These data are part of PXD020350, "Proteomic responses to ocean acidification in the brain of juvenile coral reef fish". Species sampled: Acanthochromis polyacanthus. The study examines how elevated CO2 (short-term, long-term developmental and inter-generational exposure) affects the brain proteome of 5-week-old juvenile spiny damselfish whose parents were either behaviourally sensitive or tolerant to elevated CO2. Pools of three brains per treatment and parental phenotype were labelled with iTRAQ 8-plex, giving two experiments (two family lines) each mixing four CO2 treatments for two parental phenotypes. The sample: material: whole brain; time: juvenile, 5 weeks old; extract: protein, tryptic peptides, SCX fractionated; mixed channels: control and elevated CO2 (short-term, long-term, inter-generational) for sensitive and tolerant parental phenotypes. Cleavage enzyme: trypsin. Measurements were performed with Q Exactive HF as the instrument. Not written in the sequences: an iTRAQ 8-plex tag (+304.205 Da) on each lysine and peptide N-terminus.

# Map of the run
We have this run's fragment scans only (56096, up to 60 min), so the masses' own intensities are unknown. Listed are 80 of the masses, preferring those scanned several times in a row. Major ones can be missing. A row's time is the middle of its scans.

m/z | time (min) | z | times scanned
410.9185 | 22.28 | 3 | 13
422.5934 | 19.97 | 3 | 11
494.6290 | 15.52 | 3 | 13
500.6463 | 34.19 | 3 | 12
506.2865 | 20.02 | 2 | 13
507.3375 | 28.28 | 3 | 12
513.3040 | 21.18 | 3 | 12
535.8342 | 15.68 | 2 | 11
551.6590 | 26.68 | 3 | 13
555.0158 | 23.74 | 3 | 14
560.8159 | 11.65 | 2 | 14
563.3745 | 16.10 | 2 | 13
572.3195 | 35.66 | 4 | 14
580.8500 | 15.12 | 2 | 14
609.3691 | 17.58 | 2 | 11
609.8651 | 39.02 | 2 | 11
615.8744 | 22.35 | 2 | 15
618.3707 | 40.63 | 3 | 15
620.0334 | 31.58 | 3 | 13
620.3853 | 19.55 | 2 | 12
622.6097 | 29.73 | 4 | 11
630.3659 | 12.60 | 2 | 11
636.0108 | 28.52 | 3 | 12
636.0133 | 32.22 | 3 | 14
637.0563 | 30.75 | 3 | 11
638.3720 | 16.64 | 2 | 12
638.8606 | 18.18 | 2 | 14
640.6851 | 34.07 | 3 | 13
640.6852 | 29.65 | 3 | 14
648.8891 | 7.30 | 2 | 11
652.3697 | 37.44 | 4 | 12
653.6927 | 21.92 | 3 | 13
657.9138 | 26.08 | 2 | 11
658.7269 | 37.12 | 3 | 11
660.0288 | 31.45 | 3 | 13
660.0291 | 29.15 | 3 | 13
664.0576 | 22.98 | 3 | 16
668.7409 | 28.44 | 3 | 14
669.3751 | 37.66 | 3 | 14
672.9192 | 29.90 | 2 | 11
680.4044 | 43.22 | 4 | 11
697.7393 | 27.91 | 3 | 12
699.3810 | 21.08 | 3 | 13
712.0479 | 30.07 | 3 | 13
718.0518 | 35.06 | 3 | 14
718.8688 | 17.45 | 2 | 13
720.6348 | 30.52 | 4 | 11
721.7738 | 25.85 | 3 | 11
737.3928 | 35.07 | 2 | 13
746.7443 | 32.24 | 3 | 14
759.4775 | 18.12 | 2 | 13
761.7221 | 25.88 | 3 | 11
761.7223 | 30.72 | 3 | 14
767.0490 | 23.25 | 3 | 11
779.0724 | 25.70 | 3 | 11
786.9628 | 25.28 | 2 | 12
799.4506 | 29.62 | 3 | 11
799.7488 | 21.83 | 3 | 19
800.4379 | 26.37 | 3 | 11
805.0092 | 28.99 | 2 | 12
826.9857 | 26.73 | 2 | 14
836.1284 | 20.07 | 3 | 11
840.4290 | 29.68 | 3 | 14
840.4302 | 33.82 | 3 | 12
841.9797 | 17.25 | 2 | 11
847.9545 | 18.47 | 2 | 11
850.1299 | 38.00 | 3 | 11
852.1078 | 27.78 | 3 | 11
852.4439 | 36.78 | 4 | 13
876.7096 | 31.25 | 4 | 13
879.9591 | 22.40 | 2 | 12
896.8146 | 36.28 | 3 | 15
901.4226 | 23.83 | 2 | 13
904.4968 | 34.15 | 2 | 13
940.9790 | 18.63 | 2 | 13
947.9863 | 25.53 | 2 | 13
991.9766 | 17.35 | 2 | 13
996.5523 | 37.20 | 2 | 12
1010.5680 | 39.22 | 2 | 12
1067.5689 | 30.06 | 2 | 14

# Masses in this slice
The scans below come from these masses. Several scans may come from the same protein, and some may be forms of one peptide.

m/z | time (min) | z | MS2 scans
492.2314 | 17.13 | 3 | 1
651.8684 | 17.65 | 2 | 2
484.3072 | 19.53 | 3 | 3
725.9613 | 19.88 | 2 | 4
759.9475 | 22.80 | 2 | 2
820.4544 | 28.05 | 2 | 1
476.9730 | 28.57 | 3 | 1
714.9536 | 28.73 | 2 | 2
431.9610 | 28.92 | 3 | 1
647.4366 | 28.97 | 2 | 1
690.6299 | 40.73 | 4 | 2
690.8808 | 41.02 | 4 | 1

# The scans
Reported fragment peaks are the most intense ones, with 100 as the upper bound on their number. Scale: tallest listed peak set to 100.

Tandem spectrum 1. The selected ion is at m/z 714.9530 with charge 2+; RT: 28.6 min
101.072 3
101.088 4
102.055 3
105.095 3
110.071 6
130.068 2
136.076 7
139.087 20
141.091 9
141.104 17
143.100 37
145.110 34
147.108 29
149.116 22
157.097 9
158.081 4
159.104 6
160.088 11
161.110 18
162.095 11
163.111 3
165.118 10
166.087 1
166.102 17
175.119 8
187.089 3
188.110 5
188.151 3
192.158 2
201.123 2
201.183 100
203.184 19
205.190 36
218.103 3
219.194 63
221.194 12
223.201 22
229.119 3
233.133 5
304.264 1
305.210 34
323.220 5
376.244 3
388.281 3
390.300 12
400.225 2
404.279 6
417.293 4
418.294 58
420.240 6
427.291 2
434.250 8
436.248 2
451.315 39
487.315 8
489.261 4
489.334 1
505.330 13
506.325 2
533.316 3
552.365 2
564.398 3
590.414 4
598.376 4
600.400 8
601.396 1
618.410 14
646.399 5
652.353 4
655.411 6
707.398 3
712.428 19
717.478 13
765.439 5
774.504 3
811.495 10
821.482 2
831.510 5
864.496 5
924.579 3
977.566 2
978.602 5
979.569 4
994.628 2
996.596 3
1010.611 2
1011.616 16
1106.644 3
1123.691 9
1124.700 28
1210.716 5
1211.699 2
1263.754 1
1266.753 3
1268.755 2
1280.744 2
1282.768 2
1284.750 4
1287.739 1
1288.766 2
Explained peaks: 451.315 y1, 598.376 y2, 655.411 y3, 712.428 y4, 811.495 y5, 924.579 y6, 1011.616 y7, 418.294 b1, 505.330 b2, 618.410 b3, 717.478 b4, 774.504 b5, 831.510 b6, 978.602 b7, 487.315 b2-H2O, 600.400 b3-H2O, 390.300 a1, 590.414 a3, 305.210 whole tag
Suggested sequence: ISLVGGFK
Match confidence: 0.99
From: Solute carrier family 25 member 24 (A0A3Q1F387)

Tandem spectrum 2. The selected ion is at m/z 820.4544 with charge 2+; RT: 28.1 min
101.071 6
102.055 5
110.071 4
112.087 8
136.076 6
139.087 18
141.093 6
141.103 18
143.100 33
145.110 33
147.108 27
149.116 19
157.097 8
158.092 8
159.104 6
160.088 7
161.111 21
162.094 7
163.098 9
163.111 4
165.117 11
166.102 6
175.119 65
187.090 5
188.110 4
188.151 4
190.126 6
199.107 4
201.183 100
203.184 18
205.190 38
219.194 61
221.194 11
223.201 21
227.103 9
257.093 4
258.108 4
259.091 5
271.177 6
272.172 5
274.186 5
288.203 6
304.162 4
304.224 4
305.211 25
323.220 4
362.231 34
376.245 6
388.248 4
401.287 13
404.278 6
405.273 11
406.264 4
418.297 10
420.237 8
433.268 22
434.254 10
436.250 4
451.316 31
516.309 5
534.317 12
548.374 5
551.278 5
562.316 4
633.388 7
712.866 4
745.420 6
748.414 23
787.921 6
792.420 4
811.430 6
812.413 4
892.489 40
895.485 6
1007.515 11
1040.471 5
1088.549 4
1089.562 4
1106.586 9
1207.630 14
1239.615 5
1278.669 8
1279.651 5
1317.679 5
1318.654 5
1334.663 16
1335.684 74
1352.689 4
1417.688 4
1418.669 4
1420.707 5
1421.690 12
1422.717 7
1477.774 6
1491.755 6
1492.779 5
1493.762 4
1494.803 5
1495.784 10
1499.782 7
Explained peaks: 175.119 y1, 288.203 y2, 401.287 y3, 745.420 y6, 892.489 y7, 1007.515 y8, 1106.586 y9, 1207.630 y10, 1278.669 y11, 362.231 b1, 433.268 b2, 534.317 b3, 633.388 b4, 748.414 b5, 895.485 b6, 1239.615 b9, 1352.689 b10, 158.092 y1-NH3, 271.177 y2-NH3, 1089.562 y9-NH3, 516.309 b3-H2O, 1335.684 b10-NH3, 405.273 a2, 101.071 immonium Q, 102.055 immonium E, 112.087 immonium R-NH3, 305.211 whole tag
Suggested sequence: GATVDFSQELIR
Match confidence: 0.99
From: Iron-sulfur cluster assembly 2 (A0A3Q1EEA8)

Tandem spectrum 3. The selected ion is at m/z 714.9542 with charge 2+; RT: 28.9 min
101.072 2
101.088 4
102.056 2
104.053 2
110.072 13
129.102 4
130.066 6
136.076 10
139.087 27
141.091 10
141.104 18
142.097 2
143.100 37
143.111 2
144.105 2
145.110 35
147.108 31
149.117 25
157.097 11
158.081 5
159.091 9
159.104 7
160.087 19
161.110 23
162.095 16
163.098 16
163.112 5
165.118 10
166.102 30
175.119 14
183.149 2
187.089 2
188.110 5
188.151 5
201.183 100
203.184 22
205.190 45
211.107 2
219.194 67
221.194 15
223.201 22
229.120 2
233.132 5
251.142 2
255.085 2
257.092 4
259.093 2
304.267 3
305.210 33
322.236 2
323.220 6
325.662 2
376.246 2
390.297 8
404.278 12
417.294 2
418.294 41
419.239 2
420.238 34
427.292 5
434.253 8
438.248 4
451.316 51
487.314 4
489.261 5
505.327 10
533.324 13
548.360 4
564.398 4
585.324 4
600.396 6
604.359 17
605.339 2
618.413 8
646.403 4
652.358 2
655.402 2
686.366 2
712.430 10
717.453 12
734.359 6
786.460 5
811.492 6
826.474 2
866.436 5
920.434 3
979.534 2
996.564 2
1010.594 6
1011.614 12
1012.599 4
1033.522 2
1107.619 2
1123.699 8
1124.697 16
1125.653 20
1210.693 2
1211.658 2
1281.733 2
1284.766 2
Same precursor as scan 1 and at about the same time. Recurring here: that scan's b1, b2, b3, y1, y3, y4, y5 and y7.
Explained peaks: 451.316 y1, 655.402 y3, 712.430 y4, 811.492 y5, 1011.614 y7, 418.294 b1, 505.327 b2, 618.413 b3, 487.314 b2-H2O, 600.396 b3-H2O, 390.297 a1, 305.210 whole tag
Suggested sequence: ISLVGGFK
Match confidence: 0.90
From: Solute carrier family 25 member 24 (A0A3Q1F387)

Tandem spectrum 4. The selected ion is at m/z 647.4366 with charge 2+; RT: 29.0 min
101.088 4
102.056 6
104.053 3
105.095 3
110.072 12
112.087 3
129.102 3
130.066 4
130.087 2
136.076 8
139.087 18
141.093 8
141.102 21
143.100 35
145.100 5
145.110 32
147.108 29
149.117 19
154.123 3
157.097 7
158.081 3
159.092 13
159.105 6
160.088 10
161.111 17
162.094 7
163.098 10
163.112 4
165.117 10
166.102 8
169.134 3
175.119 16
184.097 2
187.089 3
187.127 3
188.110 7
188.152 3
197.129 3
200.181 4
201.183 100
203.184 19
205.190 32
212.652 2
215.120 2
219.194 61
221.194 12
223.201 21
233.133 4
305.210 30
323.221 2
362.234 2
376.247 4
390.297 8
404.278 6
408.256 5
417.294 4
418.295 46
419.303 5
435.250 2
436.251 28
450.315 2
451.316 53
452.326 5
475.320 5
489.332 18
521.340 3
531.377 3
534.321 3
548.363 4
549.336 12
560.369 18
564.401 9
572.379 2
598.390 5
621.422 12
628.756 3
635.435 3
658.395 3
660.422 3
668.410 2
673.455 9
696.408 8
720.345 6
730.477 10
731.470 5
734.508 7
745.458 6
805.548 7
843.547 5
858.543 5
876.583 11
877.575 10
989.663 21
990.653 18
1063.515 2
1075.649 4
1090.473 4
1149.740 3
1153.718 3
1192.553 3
Explained peaks: 451.316 y1, 564.401 y2, 621.422 y3, 734.508 y4, 805.548 y5, 876.583 y6, 418.295 b1, 489.332 b2, 560.369 b3, 673.455 b4, 730.477 b5, 843.547 b6, 390.297 a1, 305.210 whole tag
Suggested sequence: LAALGLK
Match confidence: 0.50
Alternative assignments: LAALGIK (0.50)
From: Solute carrier family 25 member 24 (A0A3Q1F387)

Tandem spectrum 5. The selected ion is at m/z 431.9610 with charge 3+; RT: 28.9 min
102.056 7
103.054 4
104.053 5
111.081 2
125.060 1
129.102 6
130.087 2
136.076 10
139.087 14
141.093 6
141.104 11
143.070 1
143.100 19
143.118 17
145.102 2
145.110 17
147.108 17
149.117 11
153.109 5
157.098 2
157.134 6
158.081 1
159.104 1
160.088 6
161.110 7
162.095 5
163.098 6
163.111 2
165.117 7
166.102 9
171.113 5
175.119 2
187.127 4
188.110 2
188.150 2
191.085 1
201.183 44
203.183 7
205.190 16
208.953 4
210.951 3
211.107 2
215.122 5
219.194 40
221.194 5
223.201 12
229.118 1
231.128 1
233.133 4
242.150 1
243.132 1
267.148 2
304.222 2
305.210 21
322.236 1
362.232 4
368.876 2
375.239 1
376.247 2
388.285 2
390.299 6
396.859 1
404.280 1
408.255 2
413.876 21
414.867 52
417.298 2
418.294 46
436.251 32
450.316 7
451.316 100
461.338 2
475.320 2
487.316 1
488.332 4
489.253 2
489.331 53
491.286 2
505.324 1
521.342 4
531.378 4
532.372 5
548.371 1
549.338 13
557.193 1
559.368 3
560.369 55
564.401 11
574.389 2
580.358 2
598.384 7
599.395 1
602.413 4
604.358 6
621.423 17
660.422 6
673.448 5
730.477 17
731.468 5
Explained peaks: 451.316 y1, 564.401 y2, 621.423 y3, 418.294 b1, 489.331 b2, 560.369 b3, 673.448 b4, 730.477 b5, 390.299 a1, 461.338 a2, 532.372 a3, 242.150 int(ALG), 305.210 whole tag
Suggested sequence: LAALGLK
Match confidence: 0.45
Alternative assignments: LAALGIK (0.45)
From: Solute carrier family 25 member 24 (A0A3Q1F387)

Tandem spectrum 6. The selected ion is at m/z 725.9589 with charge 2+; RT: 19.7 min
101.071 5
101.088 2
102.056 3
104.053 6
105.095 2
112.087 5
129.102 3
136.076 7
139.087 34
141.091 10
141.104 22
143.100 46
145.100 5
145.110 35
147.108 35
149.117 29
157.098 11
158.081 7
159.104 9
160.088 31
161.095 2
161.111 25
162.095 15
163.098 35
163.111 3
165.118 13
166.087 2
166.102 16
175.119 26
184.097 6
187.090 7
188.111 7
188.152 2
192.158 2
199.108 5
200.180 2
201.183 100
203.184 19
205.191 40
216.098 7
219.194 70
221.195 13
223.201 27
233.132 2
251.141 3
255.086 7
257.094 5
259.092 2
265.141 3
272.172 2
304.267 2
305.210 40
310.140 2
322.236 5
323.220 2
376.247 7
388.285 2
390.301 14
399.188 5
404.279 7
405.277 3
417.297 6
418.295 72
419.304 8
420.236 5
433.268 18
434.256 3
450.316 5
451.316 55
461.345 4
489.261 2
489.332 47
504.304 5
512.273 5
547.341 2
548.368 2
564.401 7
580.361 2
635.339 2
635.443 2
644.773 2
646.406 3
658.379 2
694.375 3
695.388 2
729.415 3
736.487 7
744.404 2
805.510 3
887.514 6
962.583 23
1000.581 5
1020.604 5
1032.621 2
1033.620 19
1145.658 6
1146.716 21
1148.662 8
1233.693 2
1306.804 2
Explained peaks: 451.316 y1, 564.401 y2, 635.443 y3, 736.487 y4, 433.268 y5 2+, 962.583 y6, 1033.620 y7, 418.295 b1, 489.332 b2, 887.514 b6, 390.301 a1, 461.345 a2, 399.188 int(APET), 512.273 int(PETAI), 102.056 immonium E, 305.210 whole tag
Suggested sequence: IAPETAIK
Match confidence: 0.95
From: Solute carrier family 25 member 24 (A0A3Q1F387)

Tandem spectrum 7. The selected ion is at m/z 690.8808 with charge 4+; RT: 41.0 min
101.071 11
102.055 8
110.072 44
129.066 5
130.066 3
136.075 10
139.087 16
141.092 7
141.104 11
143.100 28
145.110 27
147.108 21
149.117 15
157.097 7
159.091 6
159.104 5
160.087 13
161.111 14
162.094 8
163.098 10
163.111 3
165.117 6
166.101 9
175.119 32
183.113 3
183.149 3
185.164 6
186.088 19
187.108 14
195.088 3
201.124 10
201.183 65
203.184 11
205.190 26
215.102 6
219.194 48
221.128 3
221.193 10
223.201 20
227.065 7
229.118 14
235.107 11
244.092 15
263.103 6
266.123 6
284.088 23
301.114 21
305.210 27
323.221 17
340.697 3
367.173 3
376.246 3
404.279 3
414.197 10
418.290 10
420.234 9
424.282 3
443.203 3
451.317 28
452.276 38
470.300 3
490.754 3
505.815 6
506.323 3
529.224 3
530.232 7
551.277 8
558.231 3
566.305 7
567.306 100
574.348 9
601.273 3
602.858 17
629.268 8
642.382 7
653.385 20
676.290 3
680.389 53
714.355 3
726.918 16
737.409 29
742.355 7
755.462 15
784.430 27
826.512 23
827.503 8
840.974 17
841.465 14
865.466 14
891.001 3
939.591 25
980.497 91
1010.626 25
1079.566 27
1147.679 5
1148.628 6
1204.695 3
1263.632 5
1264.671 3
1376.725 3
Explained peaks: nothing assigned
Suggested sequence: none found

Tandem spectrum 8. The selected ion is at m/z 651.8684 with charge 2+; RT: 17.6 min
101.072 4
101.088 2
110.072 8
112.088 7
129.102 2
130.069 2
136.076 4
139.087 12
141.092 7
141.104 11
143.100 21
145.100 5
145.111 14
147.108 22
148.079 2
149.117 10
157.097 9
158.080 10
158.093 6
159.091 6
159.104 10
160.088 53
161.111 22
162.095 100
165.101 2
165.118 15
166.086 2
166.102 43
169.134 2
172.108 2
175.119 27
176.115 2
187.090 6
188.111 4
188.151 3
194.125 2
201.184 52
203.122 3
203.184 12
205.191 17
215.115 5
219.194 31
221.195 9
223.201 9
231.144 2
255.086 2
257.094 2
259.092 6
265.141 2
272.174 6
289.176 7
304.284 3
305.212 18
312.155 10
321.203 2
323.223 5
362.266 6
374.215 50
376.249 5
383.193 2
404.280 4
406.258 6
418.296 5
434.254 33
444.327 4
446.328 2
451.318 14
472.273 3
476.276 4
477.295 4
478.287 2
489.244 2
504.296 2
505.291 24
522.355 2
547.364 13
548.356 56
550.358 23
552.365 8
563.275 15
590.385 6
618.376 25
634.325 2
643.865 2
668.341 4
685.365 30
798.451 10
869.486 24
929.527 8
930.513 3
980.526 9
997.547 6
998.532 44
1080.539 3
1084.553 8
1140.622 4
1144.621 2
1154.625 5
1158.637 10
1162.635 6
Explained peaks: 175.119 y1, 374.215 y4, 489.244 y5, 685.365 y7, 798.451 y8, 869.486 y9, 434.254 b1, 505.291 b2, 618.376 b3, 929.527 b6, 158.093 y1-NH3, 215.115 y2-NH3, 668.341 y7-NH3, 406.258 a1, 477.295 a2, 590.385 a3, 312.155 int(PVD), 383.193 int(PVDA), 112.088 immonium R-NH3, 305.212 whole tag
Suggested sequence: EALPVDAAGR
Match confidence: 0.99
From: Abhydrolase domain containing 14A (A0A3Q1EFB3)

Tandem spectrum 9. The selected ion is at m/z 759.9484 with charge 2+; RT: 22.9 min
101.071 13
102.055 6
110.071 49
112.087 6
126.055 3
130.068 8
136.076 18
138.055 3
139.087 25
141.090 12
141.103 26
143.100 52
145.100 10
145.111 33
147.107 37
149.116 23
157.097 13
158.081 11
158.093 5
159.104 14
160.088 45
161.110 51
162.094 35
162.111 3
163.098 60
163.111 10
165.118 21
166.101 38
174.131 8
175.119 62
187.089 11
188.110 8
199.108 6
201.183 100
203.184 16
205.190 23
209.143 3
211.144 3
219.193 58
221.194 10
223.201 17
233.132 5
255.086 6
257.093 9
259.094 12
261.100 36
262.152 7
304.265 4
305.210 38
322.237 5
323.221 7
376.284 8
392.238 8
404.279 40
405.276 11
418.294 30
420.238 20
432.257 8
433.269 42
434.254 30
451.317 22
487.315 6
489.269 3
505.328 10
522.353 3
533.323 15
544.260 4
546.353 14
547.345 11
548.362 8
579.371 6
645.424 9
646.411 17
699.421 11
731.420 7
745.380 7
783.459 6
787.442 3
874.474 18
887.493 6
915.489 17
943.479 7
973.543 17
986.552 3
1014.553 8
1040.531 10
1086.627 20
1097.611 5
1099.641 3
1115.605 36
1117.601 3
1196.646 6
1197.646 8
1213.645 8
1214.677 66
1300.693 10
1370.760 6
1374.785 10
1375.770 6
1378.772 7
Explained peaks: 175.119 y1, 262.152 y2, 432.257 y4, 787.442 y9, 874.474 y10, 973.543 y11, 1086.627 y12, 433.269 b1, 546.353 b2, 645.424 b3, 158.093 y1-NH3, 405.276 a1, 101.071 immonium Q, 112.087 immonium R-NH3
Suggested sequence: QLVSGAVAGAVSR
Match confidence: 0.90
From: a variant or close relative of Solute carrier family 25 member 24 (A0A3Q1F387)

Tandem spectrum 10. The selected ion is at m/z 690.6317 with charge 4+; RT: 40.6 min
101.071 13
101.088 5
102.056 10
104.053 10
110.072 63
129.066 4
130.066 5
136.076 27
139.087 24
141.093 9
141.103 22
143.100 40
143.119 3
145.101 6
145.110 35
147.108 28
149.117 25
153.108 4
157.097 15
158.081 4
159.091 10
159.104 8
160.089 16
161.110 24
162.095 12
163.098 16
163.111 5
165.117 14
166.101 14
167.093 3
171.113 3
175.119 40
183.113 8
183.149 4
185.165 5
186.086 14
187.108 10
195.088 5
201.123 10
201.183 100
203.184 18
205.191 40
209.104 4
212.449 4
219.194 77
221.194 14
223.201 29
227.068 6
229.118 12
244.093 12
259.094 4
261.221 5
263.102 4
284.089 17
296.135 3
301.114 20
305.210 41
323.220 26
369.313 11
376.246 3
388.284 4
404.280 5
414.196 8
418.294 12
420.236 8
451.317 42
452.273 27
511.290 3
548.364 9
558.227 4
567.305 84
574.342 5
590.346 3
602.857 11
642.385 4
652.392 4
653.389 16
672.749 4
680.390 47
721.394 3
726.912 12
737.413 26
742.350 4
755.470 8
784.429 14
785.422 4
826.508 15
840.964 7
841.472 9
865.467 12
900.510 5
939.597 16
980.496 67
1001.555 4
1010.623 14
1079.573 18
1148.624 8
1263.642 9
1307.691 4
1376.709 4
Explained peaks: 451.317 y1, 826.508 y4, 939.597 y5, 841.472 y12 2+, 404.280 b1, 680.390 b3, 865.467 b5, 652.392 a3, 101.071 immonium Q, 102.056 immonium E, 305.210 whole tag
Suggested sequence: VFEQGGVGVVVDQDSLEFVK
Match confidence: 0.45
From: Iron-sulfur cluster assembly 2 (A0A3Q1EEA8), if the peptide is right

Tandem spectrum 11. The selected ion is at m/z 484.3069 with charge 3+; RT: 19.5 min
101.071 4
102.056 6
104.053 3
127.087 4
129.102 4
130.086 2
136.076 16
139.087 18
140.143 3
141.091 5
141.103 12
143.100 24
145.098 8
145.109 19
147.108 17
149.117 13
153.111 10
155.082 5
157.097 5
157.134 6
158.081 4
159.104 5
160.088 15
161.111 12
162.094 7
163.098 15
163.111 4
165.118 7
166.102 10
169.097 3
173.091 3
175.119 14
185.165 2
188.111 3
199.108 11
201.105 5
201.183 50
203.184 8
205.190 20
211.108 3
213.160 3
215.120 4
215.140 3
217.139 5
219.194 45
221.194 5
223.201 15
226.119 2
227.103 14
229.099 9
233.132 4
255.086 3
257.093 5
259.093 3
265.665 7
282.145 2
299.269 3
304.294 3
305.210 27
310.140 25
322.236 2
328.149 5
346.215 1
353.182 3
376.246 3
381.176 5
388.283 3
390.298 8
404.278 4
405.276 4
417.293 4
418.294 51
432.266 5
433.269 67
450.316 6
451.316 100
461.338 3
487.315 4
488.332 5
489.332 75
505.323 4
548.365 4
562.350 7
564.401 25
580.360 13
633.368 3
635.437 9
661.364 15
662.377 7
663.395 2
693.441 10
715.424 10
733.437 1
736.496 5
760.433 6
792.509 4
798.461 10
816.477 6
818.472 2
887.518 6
The same neutral mass as scan 6, in a different charge state and at about the same time. Recurring here: scan 6's b1, b2, b6, y1, y2, y3, y4 and y5 2+.
Explained peaks: 451.316 y1, 564.401 y2, 635.437 y3, 736.496 y4, 433.269 y5 2+, 418.294 b1, 489.332 b2, 715.424 b4, 816.477 b5, 887.518 b6, 798.461 b5-H2O, 390.298 a1, 461.338 a2, 310.140 int(PET-H2O), 328.149 int(PET), 102.056 immonium E, 305.210 whole tag
Suggested sequence: IAPETAIK
Match confidence: 0.95
From: Solute carrier family 25 member 24 (A0A3Q1F387)
Likely interfering peptide: QPMVLEK (3+), giving 580.360 y2, 661.364 b3, 693.441 y3, 760.433 b4, 792.509 y4

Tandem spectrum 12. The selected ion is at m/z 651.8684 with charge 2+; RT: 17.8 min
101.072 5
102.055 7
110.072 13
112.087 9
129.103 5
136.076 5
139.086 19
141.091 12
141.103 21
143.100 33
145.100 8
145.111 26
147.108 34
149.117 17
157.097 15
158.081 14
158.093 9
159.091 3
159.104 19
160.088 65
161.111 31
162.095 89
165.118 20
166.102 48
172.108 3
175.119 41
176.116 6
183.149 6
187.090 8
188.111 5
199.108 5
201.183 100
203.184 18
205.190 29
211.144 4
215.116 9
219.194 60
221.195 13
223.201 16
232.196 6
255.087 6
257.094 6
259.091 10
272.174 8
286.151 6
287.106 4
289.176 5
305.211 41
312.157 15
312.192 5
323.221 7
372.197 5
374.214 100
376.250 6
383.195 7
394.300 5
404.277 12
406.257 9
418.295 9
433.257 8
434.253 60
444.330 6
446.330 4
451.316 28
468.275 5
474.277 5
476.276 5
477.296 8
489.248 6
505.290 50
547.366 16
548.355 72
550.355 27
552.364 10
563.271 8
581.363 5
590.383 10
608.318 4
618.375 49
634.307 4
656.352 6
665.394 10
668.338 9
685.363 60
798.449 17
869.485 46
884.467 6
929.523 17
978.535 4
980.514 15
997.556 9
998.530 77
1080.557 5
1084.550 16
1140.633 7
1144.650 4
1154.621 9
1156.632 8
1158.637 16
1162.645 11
The same precursor as scan 8 and at about the same time. The peaks in common include that scan's b3, b6, y1, y4, y5, y7, y8 and y9.
Explained peaks: 175.119 y1, 374.214 y4, 489.248 y5, 685.363 y7, 798.449 y8, 869.485 y9, 434.253 b1, 505.290 b2, 618.375 b3, 929.523 b6, 158.093 y1-NH3, 215.116 y2-NH3, 286.151 y3-NH3, 668.338 y7-NH3, 406.257 a1, 477.296 a2, 590.383 a3, 312.157 int(PVD), 383.195 int(PVDA), 102.055 immonium E, 112.087 immonium R-NH3, 305.211 whole tag
Suggested sequence: EALPVDAAGR
Match confidence: 0.99
From: Abhydrolase domain containing 14A (A0A3Q1EFB3)

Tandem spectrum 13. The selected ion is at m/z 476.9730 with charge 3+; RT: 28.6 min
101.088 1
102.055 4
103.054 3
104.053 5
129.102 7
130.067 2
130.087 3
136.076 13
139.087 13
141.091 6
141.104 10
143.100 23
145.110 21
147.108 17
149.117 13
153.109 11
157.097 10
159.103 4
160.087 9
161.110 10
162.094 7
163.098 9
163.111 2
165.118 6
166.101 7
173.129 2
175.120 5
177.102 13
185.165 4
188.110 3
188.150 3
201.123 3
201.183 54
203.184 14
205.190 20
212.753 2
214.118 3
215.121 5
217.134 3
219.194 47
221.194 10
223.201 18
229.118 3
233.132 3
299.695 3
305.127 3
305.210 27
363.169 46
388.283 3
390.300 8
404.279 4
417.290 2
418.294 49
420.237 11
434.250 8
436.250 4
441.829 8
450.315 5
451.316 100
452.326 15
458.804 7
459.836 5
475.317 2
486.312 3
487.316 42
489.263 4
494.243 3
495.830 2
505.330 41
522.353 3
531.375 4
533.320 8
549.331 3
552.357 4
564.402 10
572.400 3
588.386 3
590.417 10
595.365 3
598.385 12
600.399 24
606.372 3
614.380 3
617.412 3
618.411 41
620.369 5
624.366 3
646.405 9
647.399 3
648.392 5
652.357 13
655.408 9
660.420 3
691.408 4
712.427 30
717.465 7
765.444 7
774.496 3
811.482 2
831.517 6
Same neutral mass as scan 3, at another charge and at about the same time. The peaks in common include scan 3's b1, b2, b3, y1, y3, y4 and y5.
Explained peaks: 451.316 y1, 598.385 y2, 299.695 y2 2+, 655.408 y3, 712.427 y4, 811.482 y5, 418.294 b1, 505.330 b2, 618.411 b3, 774.496 b5, 831.517 b6, 487.316 b2-H2O, 600.399 b3-H2O, 390.300 a1, 590.417 a3, 214.118 int(VGG), 305.210 whole tag
Suggested sequence: ISLVGGFK
Match confidence: 0.99
From: Solute carrier family 25 member 24 (A0A3Q1F387)

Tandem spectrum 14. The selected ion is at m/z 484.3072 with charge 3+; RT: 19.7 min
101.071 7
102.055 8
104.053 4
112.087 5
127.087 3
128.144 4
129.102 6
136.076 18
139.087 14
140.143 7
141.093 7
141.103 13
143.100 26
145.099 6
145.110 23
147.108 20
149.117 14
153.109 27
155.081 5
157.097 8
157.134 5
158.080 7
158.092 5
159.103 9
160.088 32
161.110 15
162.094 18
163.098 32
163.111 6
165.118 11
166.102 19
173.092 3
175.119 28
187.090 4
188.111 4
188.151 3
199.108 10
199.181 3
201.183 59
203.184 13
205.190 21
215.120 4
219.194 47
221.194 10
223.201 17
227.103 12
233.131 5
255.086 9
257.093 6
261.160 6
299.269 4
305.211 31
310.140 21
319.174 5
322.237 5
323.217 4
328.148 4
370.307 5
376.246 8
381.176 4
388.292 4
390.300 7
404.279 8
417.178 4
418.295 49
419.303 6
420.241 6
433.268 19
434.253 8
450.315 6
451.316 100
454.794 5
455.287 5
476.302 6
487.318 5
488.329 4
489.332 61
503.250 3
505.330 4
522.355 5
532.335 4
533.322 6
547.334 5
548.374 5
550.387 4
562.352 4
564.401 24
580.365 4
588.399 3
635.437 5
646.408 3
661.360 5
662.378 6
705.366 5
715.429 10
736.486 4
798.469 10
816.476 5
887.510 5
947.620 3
The same precursor as scan 11 and at about the same time. Recurring here: scan 11's b4, b5, b6, y1, y2, y3, y4 and y5 2+.
Explained peaks: 451.316 y1, 564.401 y2, 635.437 y3, 736.486 y4, 433.268 y5 2+, 418.295 b1, 489.332 b2, 715.429 b4, 816.476 b5, 887.510 b6, 798.469 b5-H2O, 390.300 a1, 310.140 int(PET-H2O), 328.148 int(PET), 102.055 immonium E, 305.211 whole tag
Suggested sequence: IAPETAIK
Match confidence: 0.95
From: Solute carrier family 25 member 24 (A0A3Q1F387)

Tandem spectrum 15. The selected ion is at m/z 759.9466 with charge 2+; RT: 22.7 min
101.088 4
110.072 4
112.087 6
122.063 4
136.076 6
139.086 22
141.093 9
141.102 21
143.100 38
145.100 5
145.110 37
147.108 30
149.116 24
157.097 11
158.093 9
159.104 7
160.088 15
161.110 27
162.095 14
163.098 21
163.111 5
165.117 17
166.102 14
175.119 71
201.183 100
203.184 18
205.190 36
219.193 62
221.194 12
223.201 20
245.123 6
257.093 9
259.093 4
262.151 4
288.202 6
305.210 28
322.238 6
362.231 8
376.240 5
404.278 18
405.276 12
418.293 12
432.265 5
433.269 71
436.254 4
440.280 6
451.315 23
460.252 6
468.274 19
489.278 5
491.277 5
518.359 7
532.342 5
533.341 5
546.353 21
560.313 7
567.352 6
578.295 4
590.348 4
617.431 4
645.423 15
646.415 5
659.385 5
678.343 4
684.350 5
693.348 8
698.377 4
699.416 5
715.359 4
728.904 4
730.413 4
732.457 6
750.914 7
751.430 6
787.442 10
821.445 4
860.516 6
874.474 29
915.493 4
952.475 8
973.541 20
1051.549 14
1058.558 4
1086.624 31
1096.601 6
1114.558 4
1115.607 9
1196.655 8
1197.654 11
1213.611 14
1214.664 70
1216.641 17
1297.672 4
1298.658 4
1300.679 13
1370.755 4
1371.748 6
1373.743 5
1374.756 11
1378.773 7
Same precursor as scan 9 and at about the same time. Shared peaks include that scan's b2, b3, y1, y2, y9, y10, y11 and y12.
Explained peaks: 175.119 y1, 262.151 y2, 489.278 y5, 560.313 y6, 659.385 y7, 730.413 y8, 787.442 y9, 874.474 y10, 973.541 y11, 1086.624 y12, 433.269 b1, 546.353 b2, 645.423 b3, 732.457 b4, 860.516 b6, 158.093 y1-NH3, 245.123 y2-NH3, 405.276 a1, 518.359 a2, 617.431 a3, 751.430 precursor-NH3 2+, 112.087 immonium R-NH3, 305.210 whole tag
Suggested sequence: QLVSGAVAGAVSR
Match confidence: 0.99
From: a variant or close relative of Solute carrier family 25 member 24 (A0A3Q1F387)

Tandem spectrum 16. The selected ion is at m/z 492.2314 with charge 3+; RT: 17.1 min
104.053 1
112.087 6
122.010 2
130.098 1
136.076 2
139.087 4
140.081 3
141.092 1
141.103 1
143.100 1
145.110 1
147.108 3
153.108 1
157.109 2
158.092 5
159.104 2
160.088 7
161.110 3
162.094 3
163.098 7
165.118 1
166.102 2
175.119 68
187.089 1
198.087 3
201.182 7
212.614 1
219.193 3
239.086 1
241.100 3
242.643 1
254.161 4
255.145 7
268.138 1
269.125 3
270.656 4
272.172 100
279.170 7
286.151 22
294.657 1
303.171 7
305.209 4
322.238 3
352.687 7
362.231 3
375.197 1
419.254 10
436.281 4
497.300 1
Explained peaks: nothing assigned
Suggested sequence: unassigned

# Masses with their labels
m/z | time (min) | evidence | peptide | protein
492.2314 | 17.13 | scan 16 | unknown | -
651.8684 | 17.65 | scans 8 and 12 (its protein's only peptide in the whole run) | EALPVDAAGR | Abhydrolase domain containing 14A (A0A3Q1EFB3) (rests on one peptide)
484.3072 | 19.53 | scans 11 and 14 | IAPETAIK | Solute carrier family 25 member 24 (A0A3Q1F387)
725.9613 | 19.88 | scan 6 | IAPETAIK | Solute carrier family 25 member 24 (A0A3Q1F387)
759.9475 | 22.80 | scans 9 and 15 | QLVSGAVAGAVSR | a variant or close relative of Solute carrier family 25 member 24 (A0A3Q1F387)
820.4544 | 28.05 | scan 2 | GATVDFSQELIR | Iron-sulfur cluster assembly 2 (A0A3Q1EEA8)
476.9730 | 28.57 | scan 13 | ISLVGGFK | Solute carrier family 25 member 24 (A0A3Q1F387)
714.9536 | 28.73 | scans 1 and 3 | ISLVGGFK | Solute carrier family 25 member 24 (A0A3Q1F387)
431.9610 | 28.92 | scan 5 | LAALGLK (I or L uncertain) | Solute carrier family 25 member 24 (A0A3Q1F387)
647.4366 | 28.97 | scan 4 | LAALGLK (I or L uncertain) | Solute carrier family 25 member 24 (A0A3Q1F387)
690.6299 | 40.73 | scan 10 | VFEQGGVGVVVDQDSLEFVK (only a guess) | Iron-sulfur cluster assembly 2 (A0A3Q1EEA8), if the peptide is right
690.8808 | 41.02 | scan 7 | unknown | -

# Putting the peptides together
- Scans 1, 3, 4, 5, 6, 9, 11, 13, 14 and 15: 4 peptides of Solute carrier family 25 member 24 (A0A3Q1F387) or of its close relatives.